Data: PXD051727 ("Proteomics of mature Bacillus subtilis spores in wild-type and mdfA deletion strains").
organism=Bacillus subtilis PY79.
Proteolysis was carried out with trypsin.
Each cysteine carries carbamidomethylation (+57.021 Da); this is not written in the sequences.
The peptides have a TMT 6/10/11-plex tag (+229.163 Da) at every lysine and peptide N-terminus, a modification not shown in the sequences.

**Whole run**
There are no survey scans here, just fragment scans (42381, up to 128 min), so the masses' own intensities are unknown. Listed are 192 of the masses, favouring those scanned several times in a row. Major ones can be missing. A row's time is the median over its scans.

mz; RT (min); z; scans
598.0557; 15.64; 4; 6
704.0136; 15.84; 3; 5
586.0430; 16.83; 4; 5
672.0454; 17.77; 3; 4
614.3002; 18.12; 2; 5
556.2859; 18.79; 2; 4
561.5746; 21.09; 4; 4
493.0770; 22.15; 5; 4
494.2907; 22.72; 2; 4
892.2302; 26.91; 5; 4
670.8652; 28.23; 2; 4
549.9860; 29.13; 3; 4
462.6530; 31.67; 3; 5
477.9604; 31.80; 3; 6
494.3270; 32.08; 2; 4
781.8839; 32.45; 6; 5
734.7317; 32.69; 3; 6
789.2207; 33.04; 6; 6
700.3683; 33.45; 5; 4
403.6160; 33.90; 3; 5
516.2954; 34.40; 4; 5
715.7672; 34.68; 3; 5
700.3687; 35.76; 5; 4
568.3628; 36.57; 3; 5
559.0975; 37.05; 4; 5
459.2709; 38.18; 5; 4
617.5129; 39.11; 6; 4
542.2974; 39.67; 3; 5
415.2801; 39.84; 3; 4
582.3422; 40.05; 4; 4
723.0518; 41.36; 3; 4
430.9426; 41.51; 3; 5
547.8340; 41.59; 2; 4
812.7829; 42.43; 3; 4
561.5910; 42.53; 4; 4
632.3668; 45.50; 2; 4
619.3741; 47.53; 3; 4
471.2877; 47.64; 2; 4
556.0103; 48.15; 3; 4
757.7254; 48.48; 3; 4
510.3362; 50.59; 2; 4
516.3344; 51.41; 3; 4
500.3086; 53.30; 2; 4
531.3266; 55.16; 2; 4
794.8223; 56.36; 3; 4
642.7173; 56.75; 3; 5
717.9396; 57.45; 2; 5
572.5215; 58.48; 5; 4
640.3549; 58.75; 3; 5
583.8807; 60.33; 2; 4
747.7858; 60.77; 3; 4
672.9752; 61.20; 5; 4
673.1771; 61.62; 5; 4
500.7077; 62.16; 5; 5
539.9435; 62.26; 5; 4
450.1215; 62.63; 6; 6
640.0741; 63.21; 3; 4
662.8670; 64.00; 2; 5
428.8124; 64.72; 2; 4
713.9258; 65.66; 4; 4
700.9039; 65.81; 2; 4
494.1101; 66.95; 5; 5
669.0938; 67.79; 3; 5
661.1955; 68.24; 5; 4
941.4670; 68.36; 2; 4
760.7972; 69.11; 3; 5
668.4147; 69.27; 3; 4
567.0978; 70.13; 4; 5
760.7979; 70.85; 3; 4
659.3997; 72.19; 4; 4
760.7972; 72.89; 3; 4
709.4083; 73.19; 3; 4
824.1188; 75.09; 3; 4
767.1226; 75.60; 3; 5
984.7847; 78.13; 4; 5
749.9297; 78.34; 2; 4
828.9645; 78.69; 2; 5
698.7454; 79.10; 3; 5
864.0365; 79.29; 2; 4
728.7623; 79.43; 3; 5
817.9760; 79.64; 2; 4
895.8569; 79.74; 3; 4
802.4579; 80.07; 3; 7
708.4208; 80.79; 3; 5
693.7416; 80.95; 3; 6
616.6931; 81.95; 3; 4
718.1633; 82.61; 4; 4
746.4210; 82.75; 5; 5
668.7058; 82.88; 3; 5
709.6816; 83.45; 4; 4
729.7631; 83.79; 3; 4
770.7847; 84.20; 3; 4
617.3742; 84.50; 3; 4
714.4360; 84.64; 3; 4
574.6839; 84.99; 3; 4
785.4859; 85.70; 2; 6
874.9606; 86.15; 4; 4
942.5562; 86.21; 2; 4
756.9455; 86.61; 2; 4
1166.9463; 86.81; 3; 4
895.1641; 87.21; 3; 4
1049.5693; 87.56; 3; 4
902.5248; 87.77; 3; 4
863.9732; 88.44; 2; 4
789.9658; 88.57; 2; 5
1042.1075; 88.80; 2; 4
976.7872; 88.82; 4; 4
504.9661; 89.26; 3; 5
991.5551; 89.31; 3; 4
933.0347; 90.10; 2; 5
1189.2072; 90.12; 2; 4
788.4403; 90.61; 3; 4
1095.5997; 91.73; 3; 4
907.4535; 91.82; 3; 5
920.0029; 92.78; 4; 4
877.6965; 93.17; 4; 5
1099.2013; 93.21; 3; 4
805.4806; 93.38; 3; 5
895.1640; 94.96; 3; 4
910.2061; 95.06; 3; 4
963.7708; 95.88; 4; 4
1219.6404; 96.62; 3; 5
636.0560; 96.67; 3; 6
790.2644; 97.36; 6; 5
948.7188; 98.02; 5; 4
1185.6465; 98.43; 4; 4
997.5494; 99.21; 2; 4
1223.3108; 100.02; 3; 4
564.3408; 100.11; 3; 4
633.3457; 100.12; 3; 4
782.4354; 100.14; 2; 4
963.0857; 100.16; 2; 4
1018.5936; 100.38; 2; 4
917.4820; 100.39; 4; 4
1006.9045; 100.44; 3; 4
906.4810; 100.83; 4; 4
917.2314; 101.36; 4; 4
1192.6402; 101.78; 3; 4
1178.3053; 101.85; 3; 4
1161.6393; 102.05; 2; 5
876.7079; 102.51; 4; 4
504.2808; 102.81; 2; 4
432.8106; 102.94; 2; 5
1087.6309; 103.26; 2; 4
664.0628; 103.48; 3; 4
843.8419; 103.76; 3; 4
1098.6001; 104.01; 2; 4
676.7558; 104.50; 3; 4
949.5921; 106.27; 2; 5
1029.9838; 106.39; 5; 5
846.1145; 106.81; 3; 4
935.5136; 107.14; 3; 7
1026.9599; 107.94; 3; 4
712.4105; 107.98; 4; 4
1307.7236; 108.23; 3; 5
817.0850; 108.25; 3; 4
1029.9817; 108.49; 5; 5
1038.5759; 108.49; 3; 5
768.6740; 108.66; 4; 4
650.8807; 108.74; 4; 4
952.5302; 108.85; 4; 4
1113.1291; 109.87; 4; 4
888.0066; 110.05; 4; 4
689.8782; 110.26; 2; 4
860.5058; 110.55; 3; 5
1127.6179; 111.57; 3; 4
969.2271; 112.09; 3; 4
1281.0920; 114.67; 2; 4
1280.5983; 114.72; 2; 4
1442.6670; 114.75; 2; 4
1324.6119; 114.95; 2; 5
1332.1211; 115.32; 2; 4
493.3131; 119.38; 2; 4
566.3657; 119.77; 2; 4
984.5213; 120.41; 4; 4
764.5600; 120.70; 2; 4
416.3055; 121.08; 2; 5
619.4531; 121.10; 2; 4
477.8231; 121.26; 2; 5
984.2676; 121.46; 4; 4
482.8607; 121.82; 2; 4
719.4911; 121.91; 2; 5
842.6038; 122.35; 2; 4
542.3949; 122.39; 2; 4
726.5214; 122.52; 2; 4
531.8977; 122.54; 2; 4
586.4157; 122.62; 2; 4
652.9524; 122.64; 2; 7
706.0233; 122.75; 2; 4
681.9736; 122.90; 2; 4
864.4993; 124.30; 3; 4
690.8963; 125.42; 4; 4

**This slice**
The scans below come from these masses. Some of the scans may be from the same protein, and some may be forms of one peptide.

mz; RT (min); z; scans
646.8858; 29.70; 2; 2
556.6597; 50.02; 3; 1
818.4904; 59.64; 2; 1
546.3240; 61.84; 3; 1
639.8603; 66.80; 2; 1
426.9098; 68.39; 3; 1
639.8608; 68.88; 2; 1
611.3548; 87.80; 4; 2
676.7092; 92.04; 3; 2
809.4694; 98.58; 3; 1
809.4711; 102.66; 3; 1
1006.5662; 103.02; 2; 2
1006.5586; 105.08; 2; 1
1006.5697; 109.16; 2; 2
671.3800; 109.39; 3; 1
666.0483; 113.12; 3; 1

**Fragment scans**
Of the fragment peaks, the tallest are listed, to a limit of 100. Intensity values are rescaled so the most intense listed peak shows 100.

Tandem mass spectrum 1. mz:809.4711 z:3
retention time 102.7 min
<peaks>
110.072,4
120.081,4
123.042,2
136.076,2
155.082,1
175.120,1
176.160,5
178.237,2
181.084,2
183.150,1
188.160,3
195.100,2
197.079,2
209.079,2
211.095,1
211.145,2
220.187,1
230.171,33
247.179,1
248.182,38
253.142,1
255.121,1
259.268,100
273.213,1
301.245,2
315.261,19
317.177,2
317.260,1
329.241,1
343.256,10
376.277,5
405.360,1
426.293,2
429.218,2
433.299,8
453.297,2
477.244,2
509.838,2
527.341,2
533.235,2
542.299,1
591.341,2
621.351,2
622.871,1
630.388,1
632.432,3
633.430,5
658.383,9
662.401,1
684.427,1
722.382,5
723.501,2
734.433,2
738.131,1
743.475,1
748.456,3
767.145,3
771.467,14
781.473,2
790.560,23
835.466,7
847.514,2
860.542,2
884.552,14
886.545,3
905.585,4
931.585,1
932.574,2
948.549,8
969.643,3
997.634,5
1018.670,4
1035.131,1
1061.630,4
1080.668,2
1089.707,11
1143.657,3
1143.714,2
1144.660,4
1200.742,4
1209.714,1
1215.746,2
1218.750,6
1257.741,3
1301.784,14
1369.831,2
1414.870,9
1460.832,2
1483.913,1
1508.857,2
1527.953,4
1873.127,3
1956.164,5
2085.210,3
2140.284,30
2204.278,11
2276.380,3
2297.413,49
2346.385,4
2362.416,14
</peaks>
Fragment matches: 376.277 is y1 +K, 433.299 is y2 +G, 790.560 is y3 +K, 905.585 is y4 +D, 453.297 is y4++, 1018.670 is y5 +L, 509.838 is y5++, 1089.707 is y6 +A, 1218.750 is y7 +E, 343.256 is b1 +I, 591.341 is b3 +M(ox)T, 722.382 is b4 +M, 835.466 is b5 +L, 948.549 is b6 +L, 1061.630 is b7 +I, 1200.742 is y7-H2O, 1301.784 is y8-CH4SO, 1414.870 is y9-CH4SO, 1527.953 is y10-CH4SO, 1873.127 is y13-CH4SO, 426.293 is b2-CH4SO, 527.341 is b3-CH4SO, 658.383 is b4-CH4SO, 771.467 is b5-CH4SO, 884.552 is b6-CH4SO, 997.634 is b7-CH4SO, 315.261 is a1, 230.171 is intact tag
ID: IM(ox)TMLLIM(ox)EALDKGK, 95%
From: D-alanyl-D-alanine carboxypeptidase DacF (dacF, P38422)

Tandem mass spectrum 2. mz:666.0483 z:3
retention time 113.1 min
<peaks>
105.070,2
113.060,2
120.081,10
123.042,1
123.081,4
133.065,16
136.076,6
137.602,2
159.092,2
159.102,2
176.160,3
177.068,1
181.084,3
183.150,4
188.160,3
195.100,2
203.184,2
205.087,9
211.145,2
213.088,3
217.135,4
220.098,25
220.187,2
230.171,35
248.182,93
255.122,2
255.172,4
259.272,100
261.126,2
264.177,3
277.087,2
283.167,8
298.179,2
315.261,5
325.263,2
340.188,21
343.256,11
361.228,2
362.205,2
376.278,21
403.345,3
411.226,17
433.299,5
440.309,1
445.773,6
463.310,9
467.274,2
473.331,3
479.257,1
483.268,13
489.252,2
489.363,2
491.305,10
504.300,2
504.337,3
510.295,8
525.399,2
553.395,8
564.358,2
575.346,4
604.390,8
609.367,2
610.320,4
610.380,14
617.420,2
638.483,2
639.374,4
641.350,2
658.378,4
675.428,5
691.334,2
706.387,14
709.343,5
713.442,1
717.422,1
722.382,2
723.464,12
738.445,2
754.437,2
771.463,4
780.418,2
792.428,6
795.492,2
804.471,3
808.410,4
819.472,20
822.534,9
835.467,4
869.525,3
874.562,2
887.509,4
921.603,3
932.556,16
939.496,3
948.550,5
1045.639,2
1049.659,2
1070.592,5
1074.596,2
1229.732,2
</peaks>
Fragment matches: 376.278 is y1 +K, 491.305 is y2 +D, 604.390 is y3 +L, 675.428 is y4 +A, 804.471 is y5 +E, 343.256 is b1 +I, 575.346 is b3 +MT, 706.387 is b4 +M, 819.472 is b5 +L, 932.556 is b6 +L, 1045.639 is b7 +I, 887.509 is y6-CH4SO, 315.261 is a1, 230.171 is intact tag
ID: IMTMLLIM(ox)EALDK, 99%
From: D-alanyl-D-alanine carboxypeptidase DacF (dacF, P38422)

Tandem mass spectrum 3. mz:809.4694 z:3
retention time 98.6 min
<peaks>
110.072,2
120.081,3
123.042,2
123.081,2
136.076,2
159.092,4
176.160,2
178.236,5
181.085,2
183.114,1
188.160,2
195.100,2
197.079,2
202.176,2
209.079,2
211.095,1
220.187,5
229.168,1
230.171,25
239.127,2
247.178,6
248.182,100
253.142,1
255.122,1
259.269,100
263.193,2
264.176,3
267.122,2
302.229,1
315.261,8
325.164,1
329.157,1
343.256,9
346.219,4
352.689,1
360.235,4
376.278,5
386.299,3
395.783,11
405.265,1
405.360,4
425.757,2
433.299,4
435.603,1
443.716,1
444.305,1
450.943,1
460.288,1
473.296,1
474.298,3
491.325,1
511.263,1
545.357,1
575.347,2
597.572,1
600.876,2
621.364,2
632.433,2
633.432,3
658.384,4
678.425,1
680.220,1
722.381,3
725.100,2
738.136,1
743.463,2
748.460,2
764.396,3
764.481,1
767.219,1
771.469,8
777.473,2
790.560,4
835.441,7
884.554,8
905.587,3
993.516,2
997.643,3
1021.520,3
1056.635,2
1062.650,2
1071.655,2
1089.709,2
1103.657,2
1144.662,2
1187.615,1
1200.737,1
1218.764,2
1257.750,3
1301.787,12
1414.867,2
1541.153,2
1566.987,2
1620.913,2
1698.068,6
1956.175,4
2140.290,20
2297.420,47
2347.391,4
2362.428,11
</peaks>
The same precursor as scan 1, but 4 min earlier. A modification may sit on another residue here, which would move the fragments between the two sites. Recurring here: that scan's b1, b4, y1, y2, y3, y4 and y6.
Fragment matches: 376.278 is y1 +K, 433.299 is y2 +G, 790.560 is y3 +K, 395.783 is y3++, 905.587 is y4 +D, 1089.709 is y6 +AL, 545.357 is y6++, 343.256 is b1 +I, 474.298 is b2 +M, 575.347 is b3 +T, 722.381 is b4 +M(ox), 1200.737 is y7-H2O, 600.876 is y7-H2O++, 1301.787 is y8-CH4SO, 1414.867 is y9-CH4SO, 658.384 is b4-CH4SO, 771.469 is b5-CH4SO, 884.554 is b6-CH4SO, 997.643 is b7-CH4SO, 315.261 is a1, 230.171 is intact tag
ID: IMTM(ox)LLIM(ox)EALDKGK, 90%
From: D-alanyl-D-alanine carboxypeptidase DacF (dacF, P38422)

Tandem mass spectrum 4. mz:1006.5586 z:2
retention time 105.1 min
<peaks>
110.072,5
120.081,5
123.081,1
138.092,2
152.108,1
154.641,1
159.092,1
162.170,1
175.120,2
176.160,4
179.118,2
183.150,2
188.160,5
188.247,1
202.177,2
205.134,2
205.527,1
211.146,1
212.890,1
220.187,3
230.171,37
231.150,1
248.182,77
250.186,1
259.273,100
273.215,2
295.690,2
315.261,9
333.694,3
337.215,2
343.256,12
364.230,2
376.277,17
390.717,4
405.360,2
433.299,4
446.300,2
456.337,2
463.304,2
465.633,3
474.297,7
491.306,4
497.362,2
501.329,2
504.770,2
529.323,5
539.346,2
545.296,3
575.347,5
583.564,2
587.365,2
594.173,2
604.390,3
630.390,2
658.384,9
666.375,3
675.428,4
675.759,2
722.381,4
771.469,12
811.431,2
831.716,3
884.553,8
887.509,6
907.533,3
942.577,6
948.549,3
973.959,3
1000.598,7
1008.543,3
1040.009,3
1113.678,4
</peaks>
Against scan 2, the neutral mass is about 15.98 Da heavier. Shared peaks include scan 2's b1, b3, y1, y2, y3 and y4. Moved by the same mass: scan 2's b4 to 722.381, b6 to 948.549.
Fragment matches: 376.277 is y1 +K, 491.306 is y2 +D, 604.390 is y3 +L, 675.428 is y4 +A, 343.256 is b1 +I, 474.297 is b2 +M, 575.347 is b3 +T, 722.381 is b4 +M(ox), 948.549 is b6 +LL, 587.365 is y3-NH3, 887.509 is y6-CH4SO, 1000.598 is y7-CH4SO, 1113.678 is y8-CH4SO, 658.384 is b4-CH4SO, 771.469 is b5-CH4SO, 884.553 is b6-CH4SO, 315.261 is a1, 446.300 is a2, 230.171 is intact tag
ID: IMTM(ox)LLIM(ox)EALDK, 90%
From: D-alanyl-D-alanine carboxypeptidase DacF (dacF, P38422)

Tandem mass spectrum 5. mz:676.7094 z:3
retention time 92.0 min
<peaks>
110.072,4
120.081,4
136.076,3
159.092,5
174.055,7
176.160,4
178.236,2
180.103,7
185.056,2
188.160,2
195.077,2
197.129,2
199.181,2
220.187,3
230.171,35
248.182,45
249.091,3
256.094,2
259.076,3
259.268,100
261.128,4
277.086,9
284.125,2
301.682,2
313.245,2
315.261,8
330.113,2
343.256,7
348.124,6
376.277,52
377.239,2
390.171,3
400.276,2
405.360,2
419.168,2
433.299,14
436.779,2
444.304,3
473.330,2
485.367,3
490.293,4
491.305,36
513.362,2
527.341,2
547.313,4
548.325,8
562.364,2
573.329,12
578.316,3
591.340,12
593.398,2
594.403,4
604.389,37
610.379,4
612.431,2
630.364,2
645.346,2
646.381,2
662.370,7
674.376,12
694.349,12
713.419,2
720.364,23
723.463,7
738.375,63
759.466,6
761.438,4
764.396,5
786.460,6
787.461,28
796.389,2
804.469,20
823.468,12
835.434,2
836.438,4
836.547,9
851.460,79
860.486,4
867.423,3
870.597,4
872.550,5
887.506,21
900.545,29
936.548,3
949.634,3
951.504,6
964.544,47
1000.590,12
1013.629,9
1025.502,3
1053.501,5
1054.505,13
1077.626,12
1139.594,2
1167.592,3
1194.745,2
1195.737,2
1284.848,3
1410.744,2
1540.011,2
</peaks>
Compared with scan 4, this peptide measures about 16.00 Da heavier. The peaks in common include that scan's b1, y1, y2 and y3. Shifted by that mass: that scan's b4 to 738.375, b6 to 964.544.
Fragment matches: 376.277 is y1 +K, 491.305 is y2 +D, 604.389 is y3 +L, 804.469 is y5 +EA, 951.504 is y6 +M(ox), 343.256 is b1 +I, 738.375 is b4 +M(diox)TM, 851.460 is b5 +L, 964.544 is b6 +L, 1077.626 is b7 +I, 786.460 is y5-H2O, 887.506 is y6-CH4SO, 1000.590 is y7-CH4SO, 720.364 is b4-H2O, 315.261 is a1, 823.468 is a5, 936.548 is a6, 330.113 is internal M(ox)EA-H2O, 348.124 is internal M(ox)EA, 390.171 is internal IM(ox)E, 230.171 is intact tag
ID: IM(diox)TMLLIM(ox)EALDK, 65%; else IMTM(diox)LLIM(ox)EALDK, 20%
These differ only in where the modification sits.
From: D-alanyl-D-alanine carboxypeptidase DacF (dacF, P38422)

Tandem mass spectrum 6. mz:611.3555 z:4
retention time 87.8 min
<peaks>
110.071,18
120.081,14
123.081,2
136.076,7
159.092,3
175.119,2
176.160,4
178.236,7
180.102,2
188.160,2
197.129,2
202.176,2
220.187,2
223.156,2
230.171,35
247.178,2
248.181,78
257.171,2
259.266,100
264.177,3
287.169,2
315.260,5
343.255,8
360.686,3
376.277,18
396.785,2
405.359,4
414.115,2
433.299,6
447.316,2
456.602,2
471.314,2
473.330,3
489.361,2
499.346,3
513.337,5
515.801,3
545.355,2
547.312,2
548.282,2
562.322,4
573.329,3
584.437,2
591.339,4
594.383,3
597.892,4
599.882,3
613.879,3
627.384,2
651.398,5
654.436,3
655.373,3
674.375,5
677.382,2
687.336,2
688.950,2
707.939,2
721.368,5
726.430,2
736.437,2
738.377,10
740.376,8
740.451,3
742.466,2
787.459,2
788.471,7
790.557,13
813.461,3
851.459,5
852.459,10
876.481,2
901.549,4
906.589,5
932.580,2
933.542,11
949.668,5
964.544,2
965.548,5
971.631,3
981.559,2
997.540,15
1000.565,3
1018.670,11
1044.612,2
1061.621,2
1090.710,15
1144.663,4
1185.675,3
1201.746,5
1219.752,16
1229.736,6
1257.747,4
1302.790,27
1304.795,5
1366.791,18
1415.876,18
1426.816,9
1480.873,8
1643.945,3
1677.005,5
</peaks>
Fragment matches: 376.277 is y1 +K, 433.299 is y2 +G, 790.557 is y3 +K, 1018.670 is y5 +LD, 545.355 is y6++ +A, 343.255 is b1 +I, 738.377 is b4 +M(diox)TM, 851.459 is b5 +L, 964.544 is b6 +L, 315.260 is a1, 230.171 is intact tag
ID: IM(diox)TMLLIM(ox)EALDKGK, 25%; else IMTM(diox)LLIM(ox)EALDKGK, 15%
These differ only in where the modification sits.
From: D-alanyl-D-alanine carboxypeptidase DacF (dacF, P38422), if the peptide is right

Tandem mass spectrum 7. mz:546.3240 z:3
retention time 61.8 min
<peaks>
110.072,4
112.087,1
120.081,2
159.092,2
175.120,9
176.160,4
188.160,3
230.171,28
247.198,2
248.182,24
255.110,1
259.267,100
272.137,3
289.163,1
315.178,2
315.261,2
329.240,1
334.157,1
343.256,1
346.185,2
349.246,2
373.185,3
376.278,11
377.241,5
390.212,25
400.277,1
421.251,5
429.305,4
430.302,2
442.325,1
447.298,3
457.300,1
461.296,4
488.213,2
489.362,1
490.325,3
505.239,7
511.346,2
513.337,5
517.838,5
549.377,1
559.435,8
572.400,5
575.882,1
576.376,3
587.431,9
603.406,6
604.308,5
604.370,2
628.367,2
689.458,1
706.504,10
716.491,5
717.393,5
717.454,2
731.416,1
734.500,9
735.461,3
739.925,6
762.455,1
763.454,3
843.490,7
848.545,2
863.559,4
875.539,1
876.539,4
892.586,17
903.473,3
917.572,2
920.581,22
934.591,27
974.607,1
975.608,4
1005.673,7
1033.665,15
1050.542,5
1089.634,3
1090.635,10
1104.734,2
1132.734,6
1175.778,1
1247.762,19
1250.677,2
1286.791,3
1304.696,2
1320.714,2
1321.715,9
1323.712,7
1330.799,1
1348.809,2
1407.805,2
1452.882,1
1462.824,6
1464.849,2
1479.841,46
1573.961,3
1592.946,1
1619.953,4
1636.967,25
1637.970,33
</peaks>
Fragment matches: 175.120 is y1 +R, 289.163 is y2 +N, 390.212 is y3 +T, 505.239 is y4 +N(deam), 604.308 is y5 +V, 717.393 is y6 +L, 903.473 is y7 +W, 1050.542 is y8 +F, 587.431 is b1 +K, 734.500 is b2 +F, 920.581 is b3 +W, 1033.665 is b4 +L, 1132.734 is b5 +V, 1247.762 is b6 +N(deam), 1348.809 is b7 +T, 272.137 is y2-NH3, 373.185 is y3-NH3, 488.213 is y4-NH3, 716.491 is b2-H2O, 1330.799 is b7-H2O, 559.435 is a1, 706.504 is a2, 892.586 is a3, 1005.673 is a4, 1104.734 is a5, 1636.967 is precursor, 112.087 is immonium R-NH3, 120.081 is immonium F, 159.092 is immonium W, 230.171 is intact tag, 1637.970 is precursor isotope
ID: KFWLVN(deam)TNR, 99%
From: D-alanyl-D-alanine carboxypeptidase DacF (dacF, P38422)

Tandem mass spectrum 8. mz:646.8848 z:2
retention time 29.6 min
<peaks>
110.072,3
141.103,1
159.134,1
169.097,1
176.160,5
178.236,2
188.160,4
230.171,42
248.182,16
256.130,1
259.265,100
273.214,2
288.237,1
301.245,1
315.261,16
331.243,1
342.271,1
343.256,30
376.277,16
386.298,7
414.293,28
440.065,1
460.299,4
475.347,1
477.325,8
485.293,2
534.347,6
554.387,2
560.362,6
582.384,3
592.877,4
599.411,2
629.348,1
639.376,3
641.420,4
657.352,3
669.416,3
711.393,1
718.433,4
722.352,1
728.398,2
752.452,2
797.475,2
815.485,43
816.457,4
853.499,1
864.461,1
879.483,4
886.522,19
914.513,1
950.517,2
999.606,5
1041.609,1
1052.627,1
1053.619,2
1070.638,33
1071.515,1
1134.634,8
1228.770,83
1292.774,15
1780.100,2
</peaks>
Fragment matches: 376.277 is y1 +K, 477.325 is y2 +T, 711.393 is y4 +SM(ox), 879.483 is y6 +PA, 950.517 is y7 +A, 343.256 is b1 +L, 414.293 is b2 +A, 582.384 is b4 +PA, 669.416 is b5 +S, 816.457 is b6 +M(ox), 460.299 is y2-NH3, 560.362 is y3-CH4SO, 718.433 is y5-CH4SO, 815.485 is y6-CH4SO, 886.522 is y7-CH4SO, 752.452 is b6-CH4SO, 853.499 is b7-CH4SO, 315.261 is a1, 386.298 is a2, 554.387 is a4, 641.420 is a5, 1292.774 is precursor, 256.130 is internal PAS, 230.171 is intact tag
ID: LAPASM(ox)TK, 99%
From: D-alanyl-D-alanine carboxypeptidase DacF (dacF, P38422)

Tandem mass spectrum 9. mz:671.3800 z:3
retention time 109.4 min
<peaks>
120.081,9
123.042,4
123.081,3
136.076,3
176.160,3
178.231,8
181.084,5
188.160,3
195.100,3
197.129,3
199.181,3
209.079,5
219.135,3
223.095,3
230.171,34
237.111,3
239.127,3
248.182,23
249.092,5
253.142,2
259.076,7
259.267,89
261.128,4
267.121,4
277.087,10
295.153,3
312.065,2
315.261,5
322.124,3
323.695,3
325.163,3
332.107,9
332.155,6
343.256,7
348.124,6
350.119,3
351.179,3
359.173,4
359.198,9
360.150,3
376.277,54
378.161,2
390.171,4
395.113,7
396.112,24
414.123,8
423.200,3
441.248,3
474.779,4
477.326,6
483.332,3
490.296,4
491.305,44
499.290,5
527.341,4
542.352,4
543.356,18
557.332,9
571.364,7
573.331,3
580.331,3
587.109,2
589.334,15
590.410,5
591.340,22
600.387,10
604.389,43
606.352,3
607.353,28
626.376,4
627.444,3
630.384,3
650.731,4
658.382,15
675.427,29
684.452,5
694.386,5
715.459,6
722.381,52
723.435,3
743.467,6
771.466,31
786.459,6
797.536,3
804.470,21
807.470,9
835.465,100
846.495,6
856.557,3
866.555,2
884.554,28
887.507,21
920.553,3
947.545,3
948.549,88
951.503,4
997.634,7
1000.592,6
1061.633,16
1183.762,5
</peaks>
Same neutral mass as scan 4, in a different charge state, but 4 min later. A modification may sit on another residue here, which would move the fragments between the two sites. The peaks in common include that scan's b1, b4, b6, y1, y2, y3 and y4.
Fragment matches: 376.277 is y1 +K, 491.305 is y2 +D, 604.389 is y3 +L, 675.427 is y4 +A, 804.470 is y5 +E, 951.503 is y6 +M(ox), 343.256 is b1 +I, 490.296 is b2 +M(ox), 591.340 is b3 +T, 722.381 is b4 +M, 835.465 is b5 +L, 948.549 is b6 +L, 1061.633 is b7 +I, 786.459 is y5-H2O, 887.507 is y6-CH4SO, 1000.592 is y7-CH4SO, 580.331 is y8-H2O++, 527.341 is b3-CH4SO, 573.331 is b3-H2O, 658.382 is b4-CH4SO, 771.466 is b5-CH4SO, 884.554 is b6-CH4SO, 997.634 is b7-CH4SO, 315.261 is a1, 694.386 is a4, 807.470 is a5, 920.553 is a6, 249.092 is internal M(ox)T, 259.076 is internal M(ox)E-H2O, 261.128 is internal IM(ox), 277.087 is internal M(ox)E, 348.124 is internal M(ox)EA, 390.171 is internal IM(ox)E, 230.171 is intact tag
ID: IM(ox)TMLLIM(ox)EALDK, 99%
From: D-alanyl-D-alanine carboxypeptidase DacF (dacF, P38422)

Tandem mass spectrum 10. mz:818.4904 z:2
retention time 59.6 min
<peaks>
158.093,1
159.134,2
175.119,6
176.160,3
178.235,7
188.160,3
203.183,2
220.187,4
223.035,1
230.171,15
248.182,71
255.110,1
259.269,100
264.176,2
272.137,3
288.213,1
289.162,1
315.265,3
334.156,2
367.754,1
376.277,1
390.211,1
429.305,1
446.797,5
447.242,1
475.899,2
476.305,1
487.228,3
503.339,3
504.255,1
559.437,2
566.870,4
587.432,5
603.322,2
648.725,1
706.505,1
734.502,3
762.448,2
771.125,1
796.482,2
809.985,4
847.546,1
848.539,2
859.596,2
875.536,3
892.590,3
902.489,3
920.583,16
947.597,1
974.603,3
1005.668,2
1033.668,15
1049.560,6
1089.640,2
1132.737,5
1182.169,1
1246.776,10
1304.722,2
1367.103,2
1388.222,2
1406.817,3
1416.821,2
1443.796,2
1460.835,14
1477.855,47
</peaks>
Against scan 7, this peptide measures about 0.98 Da lighter. Shared peaks include scan 7's b1, b2, b3, b4, b5, y1, y2 and y3. Shifted by that mass: that scan's b6 to 1246.776, y4 to 504.255, y5 to 603.322, y7 to 902.489, y8 to 1049.560.
Fragment matches: 175.119 is y1 +R, 289.162 is y2 +N, 390.211 is y3 +T, 504.255 is y4 +N, 603.322 is y5 +V, 902.489 is y7 +WL, 1049.560 is y8 +F, 587.432 is b1 +K, 734.502 is b2 +F, 920.583 is b3 +W, 1033.668 is b4 +L, 1132.737 is b5 +V, 566.870 is b5++, 1246.776 is b6 +N, 158.093 is y1-NH3, 272.137 is y2-NH3, 487.228 is y4-NH3, 559.437 is a1, 706.505 is a2, 892.590 is a3, 1005.668 is a4, 809.985 is precursor-NH3++, 447.242 is internal FWL, 230.171 is intact tag
ID: KFWLVNTNR, 99%
From: D-alanyl-D-alanine carboxypeptidase DacF (dacF, P38422)

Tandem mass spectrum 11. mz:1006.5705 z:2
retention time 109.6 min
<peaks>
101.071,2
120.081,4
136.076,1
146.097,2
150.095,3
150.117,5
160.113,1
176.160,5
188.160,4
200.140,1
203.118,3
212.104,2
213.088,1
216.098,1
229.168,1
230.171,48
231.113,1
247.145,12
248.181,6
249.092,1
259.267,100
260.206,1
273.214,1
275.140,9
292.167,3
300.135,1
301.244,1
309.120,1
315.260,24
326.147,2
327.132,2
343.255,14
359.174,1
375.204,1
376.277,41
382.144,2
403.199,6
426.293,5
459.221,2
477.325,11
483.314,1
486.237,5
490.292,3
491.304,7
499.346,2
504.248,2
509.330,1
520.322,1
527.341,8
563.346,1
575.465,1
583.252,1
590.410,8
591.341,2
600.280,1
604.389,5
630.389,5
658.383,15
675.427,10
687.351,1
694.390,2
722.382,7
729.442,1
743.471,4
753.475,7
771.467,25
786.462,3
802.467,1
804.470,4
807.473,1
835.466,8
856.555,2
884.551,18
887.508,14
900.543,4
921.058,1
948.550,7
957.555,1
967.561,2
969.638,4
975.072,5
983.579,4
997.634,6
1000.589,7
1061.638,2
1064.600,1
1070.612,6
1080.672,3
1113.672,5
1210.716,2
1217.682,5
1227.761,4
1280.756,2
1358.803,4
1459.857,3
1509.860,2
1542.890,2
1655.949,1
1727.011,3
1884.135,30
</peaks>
The same neutral mass as scan 9, at another charge and at about the same time. Recurring here: scan 9's b5, b6, b7, y1, y2, y3, y4 and y5.
Fragment matches: 376.277 is y1 +K, 491.304 is y2 +D, 604.389 is y3 +L, 675.427 is y4 +A, 804.470 is y5 +E, 1064.600 is y7 +IM(ox), 343.255 is b1 +I, 490.292 is b2 +M(ox), 591.341 is b3 +T, 722.382 is b4 +M, 835.466 is b5 +L, 948.550 is b6 +L, 1061.638 is b7 +I, 786.462 is y5-H2O, 887.508 is y6-CH4SO, 1000.589 is y7-CH4SO, 1113.672 is y8-CH4SO, 426.293 is b2-CH4SO, 527.341 is b3-CH4SO, 658.383 is b4-CH4SO, 771.467 is b5-CH4SO, 884.551 is b6-CH4SO, 997.634 is b7-CH4SO, 315.260 is a1, 563.346 is a3, 694.390 is a4, 807.473 is a5, 230.171 is intact tag
ID: IM(ox)TMLLIM(ox)EALDK, 99%
From: D-alanyl-D-alanine carboxypeptidase DacF (dacF, P38422)

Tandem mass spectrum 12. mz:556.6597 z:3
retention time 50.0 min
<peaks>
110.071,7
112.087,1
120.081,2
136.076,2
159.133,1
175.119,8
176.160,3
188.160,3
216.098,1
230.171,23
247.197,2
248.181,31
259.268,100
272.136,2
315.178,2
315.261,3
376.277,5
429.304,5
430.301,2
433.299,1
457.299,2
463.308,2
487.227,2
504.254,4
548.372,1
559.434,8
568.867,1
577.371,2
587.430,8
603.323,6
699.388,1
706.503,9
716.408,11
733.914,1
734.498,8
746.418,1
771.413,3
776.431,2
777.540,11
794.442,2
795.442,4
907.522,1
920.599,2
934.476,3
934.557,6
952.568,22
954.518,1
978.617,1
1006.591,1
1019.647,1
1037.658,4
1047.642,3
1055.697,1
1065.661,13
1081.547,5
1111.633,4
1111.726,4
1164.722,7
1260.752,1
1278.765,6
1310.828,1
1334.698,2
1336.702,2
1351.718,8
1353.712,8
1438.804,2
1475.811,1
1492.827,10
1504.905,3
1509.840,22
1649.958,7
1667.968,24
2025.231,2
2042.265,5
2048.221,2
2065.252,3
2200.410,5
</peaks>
Against scan 10, this peptide measures about 31.99 Da heavier. Recurring here: that scan's b1, b2, y1, y4 and y5. Moved by the same mass: that scan's b3 to 952.568, b4 to 1065.661, b5 to 1164.722, b6 to 1278.765, y7 to 934.476.
Fragment matches: 175.119 is y1 +R, 504.254 is y4 +NTN, 603.323 is y5 +V, 716.408 is y6 +L, 934.476 is y7 +W(diox), 1081.547 is y8 +F, 587.430 is b1 +K, 734.498 is b2 +F, 952.568 is b3 +W(diox), 1065.661 is b4 +L, 1164.722 is b5 +V, 1278.765 is b6 +N, 272.136 is y2-NH3, 487.227 is y4-NH3, 934.557 is b3-H2O, 1047.642 is b4-H2O, 1260.752 is b6-H2O, 559.434 is a1, 706.503 is a2, 1037.658 is a4, 1667.968 is precursor, 112.087 is immonium R-NH3, 120.081 is immonium F, 230.171 is intact tag
ID: KFW(diox)LVNTNR, 90%
From: D-alanyl-D-alanine carboxypeptidase DacF (dacF, P38422)

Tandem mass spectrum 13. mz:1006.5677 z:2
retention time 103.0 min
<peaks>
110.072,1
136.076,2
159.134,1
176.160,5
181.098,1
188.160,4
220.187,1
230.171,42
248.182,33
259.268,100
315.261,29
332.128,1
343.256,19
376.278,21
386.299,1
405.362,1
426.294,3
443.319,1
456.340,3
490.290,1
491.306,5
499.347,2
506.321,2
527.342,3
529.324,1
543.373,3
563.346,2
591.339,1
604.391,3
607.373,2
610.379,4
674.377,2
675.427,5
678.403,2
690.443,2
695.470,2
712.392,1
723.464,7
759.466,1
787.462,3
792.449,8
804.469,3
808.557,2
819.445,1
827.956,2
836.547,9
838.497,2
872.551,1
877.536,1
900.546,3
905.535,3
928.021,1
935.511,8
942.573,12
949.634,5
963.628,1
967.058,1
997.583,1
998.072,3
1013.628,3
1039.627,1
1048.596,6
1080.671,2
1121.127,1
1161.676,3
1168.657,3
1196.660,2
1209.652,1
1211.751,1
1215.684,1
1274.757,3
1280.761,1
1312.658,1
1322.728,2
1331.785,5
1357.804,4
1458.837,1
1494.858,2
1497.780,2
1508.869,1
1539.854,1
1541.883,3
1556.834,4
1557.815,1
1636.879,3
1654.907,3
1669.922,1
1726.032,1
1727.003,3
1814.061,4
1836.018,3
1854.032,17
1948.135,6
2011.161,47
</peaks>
Same neutral mass as scan 9, at another charge, but 6 min earlier. A modification may sit on another residue here, which would move the fragments between the two sites. The peaks in common include that scan's b1, b2, b3, y1, y2, y3, y4 and y5.
Fragment matches: 376.278 is y1 +K, 491.306 is y2 +D, 604.391 is y3 +L, 675.427 is y4 +A, 804.469 is y5 +E, 935.511 is y6 +M, 1048.596 is y7 +I, 1161.676 is y8 +L, 1274.757 is y9 +L, 343.256 is b1 +I, 490.290 is b2 +M(ox), 591.339 is b3 +T, 1357.804 is y10-CH4SO, 426.294 is b2-CH4SO, 527.342 is b3-CH4SO, 674.377 is b4-CH4SO, 787.462 is b5-CH4SO, 900.546 is b6-CH4SO, 1013.628 is b7-CH4SO, 315.261 is a1, 563.346 is a3, 332.128 is internal MEA, 230.171 is intact tag
ID: IM(ox)TM(ox)LLIMEALDK, 99%
From: D-alanyl-D-alanine carboxypeptidase DacF (dacF, P38422)

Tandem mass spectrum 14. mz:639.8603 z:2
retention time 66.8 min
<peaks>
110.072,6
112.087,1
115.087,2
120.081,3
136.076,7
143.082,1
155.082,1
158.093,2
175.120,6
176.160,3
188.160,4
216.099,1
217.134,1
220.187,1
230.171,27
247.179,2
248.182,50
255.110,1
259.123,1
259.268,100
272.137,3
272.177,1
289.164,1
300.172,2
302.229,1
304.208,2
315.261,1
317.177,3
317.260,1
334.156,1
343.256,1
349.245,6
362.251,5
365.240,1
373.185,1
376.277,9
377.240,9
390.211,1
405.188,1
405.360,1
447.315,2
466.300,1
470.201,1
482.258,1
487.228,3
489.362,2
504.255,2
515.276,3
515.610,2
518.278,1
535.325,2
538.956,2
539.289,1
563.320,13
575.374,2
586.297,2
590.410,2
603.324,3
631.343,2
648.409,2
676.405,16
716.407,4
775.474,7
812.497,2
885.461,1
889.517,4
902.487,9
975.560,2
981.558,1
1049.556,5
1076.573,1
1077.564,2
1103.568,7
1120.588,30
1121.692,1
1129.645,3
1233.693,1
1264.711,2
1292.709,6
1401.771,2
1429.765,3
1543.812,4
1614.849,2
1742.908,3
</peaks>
Against scan 10, this peptide measures about 357.26 Da lighter. Recurring here: that scan's y1, y2, y3, y4, y5 and y7. Moved by the same mass: scan 10's b2 to 377.240 (b1 here), b3 to 563.320 (b2 here), b4 to 676.405 (b3 here), b5 to 775.474 (b4 here), b6 to 889.517 (b5 here).
Fragment matches: 175.120 is y1 +R, 289.164 is y2 +N, 390.211 is y3 +T, 504.255 is y4 +N, 603.324 is y5 +V, 716.407 is y6 +L, 902.487 is y7 +W, 377.240 is b1 +F, 563.320 is b2 +W, 676.405 is b3 +L, 775.474 is b4 +V, 889.517 is b5 +N, 158.093 is y1-NH3, 272.137 is y2-NH3, 373.185 is y3-NH3, 487.228 is y4-NH3, 586.297 is y5-NH3, 885.461 is y7-NH3, 349.245 is a1, 535.325 is a2, 648.409 is a3, 112.087 is immonium R-NH3, 120.081 is immonium F, 230.171 is intact tag
ID: FWLVNTNR, 99%
From: D-alanyl-D-alanine carboxypeptidase DacF (dacF, P38422)

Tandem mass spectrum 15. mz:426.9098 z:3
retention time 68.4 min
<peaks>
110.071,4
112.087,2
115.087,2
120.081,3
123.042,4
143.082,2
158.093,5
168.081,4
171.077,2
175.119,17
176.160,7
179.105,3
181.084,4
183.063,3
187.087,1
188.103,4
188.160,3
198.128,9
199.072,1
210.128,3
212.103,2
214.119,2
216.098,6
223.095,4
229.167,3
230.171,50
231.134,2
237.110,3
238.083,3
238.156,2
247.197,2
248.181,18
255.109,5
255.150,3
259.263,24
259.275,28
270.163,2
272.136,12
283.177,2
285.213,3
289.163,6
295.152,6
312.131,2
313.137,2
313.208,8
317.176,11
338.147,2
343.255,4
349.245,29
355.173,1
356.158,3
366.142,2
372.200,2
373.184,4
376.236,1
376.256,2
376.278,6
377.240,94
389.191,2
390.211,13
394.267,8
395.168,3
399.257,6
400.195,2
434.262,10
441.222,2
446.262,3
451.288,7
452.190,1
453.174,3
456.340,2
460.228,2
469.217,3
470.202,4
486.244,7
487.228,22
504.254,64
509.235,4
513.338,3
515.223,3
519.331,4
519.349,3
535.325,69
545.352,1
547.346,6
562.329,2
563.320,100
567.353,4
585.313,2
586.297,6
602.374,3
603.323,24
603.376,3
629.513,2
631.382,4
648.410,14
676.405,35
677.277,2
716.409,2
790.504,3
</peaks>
The same neutral mass as scan 14, in a different charge state, but 2 min later. Recurring here: scan 14's b2, b3, y1, y2, y3, y4, y5 and y6.
Fragment matches: 175.119 is y1 +R, 289.163 is y2 +N, 390.211 is y3 +T, 504.254 is y4 +N, 603.323 is y5 +V, 716.409 is y6 +L, 377.240 is b1 +F, 563.320 is b2 +W, 676.405 is b3 +L, 158.093 is y1-NH3, 272.136 is y2-NH3, 372.200 is y3-H2O, 373.184 is y3-NH3, 486.244 is y4-H2O, 487.228 is y4-NH3, 585.313 is y5-H2O, 586.297 is y5-NH3, 349.245 is a1, 535.325 is a2, 648.410 is a3, 188.103 is internal NT-CO, 214.119 is internal VN, 216.098 is internal NT, 112.087 is immonium R-NH3, 120.081 is immonium F, 230.171 is intact tag
ID: FWLVNTNR, 99%
From: D-alanyl-D-alanine carboxypeptidase DacF (dacF, P38422)

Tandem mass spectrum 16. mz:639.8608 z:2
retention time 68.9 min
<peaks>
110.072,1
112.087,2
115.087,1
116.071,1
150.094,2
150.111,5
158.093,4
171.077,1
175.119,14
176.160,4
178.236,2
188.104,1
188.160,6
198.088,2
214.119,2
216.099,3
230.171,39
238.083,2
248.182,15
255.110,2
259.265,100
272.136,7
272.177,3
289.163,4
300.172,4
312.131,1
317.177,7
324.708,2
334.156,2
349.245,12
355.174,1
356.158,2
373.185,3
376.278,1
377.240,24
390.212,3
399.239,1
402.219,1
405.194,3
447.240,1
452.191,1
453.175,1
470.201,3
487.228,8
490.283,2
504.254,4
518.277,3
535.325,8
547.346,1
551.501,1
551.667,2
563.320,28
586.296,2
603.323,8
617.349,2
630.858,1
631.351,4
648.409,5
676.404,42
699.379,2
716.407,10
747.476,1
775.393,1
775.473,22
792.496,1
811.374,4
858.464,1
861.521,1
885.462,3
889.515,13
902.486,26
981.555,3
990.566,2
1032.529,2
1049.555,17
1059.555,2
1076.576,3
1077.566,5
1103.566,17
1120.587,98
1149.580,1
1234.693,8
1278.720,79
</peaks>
The same neutral mass as scan 15, in a different charge state and at about the same time. Recurring here: that scan's b2, b3, y1, y2, y3, y4, y5 and y6.
Fragment matches: 175.119 is y1 +R, 289.163 is y2 +N, 390.212 is y3 +T, 504.254 is y4 +N, 603.323 is y5 +V, 716.407 is y6 +L, 902.486 is y7 +W, 377.240 is b1 +F, 563.320 is b2 +W, 676.404 is b3 +L, 775.473 is b4 +V, 889.515 is b5 +N, 990.566 is b6 +T, 158.093 is y1-NH3, 272.136 is y2-NH3, 373.185 is y3-NH3, 487.228 is y4-NH3, 586.296 is y5-NH3, 699.379 is y6-NH3, 885.462 is y7-NH3, 349.245 is a1, 535.325 is a2, 648.409 is a3, 747.476 is a4, 861.521 is a5, 630.858 is precursor-H2O++, 631.351 is precursor-NH3++, 1278.720 is precursor, 399.239 is internal WLV, 112.087 is immonium R-NH3, 230.171 is intact tag
ID: FWLVNTNR, 99%
From: D-alanyl-D-alanine carboxypeptidase DacF (dacF, P38422)

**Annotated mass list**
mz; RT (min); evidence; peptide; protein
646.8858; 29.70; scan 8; LAPASM(ox)TK; dacF
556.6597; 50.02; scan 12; KFW(diox)LVNTNR; dacF
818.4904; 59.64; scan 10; KFWLVNTNR; dacF
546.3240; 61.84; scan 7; KFWLVN(deam)TNR; dacF
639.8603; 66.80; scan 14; FWLVNTNR; dacF
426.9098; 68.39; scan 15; FWLVNTNR; dacF
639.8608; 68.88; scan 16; FWLVNTNR; dacF
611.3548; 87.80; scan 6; IM(diox)TMLLIM(ox)EALDKGK (only a guess); dacF, if the peptide is right
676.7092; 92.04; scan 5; IM(diox)TMLLIM(ox)EALDK (site uncertain); dacF
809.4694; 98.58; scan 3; IMTM(ox)LLIM(ox)EALDKGK; dacF
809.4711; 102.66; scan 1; IM(ox)TMLLIM(ox)EALDKGK; dacF
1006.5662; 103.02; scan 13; IM(ox)TM(ox)LLIMEALDK; dacF
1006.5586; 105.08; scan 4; IMTM(ox)LLIM(ox)EALDK; dacF
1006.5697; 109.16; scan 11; IM(ox)TMLLIM(ox)EALDK; dacF
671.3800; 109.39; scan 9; IM(ox)TMLLIM(ox)EALDK; dacF
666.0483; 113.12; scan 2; IMTMLLIM(ox)EALDK; dacF

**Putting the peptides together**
- Scans 1, 2, 3, 4, 5, 7, 8, 9, 10, 11, 12, 13, 14, 15 and 16: 5 peptides of D-alanyl-D-alanine carboxypeptidase DacF (dacF, P38422). These scans cover residues 60-82 and 210-218 of its 389 residues. Scan 6 may belong here too.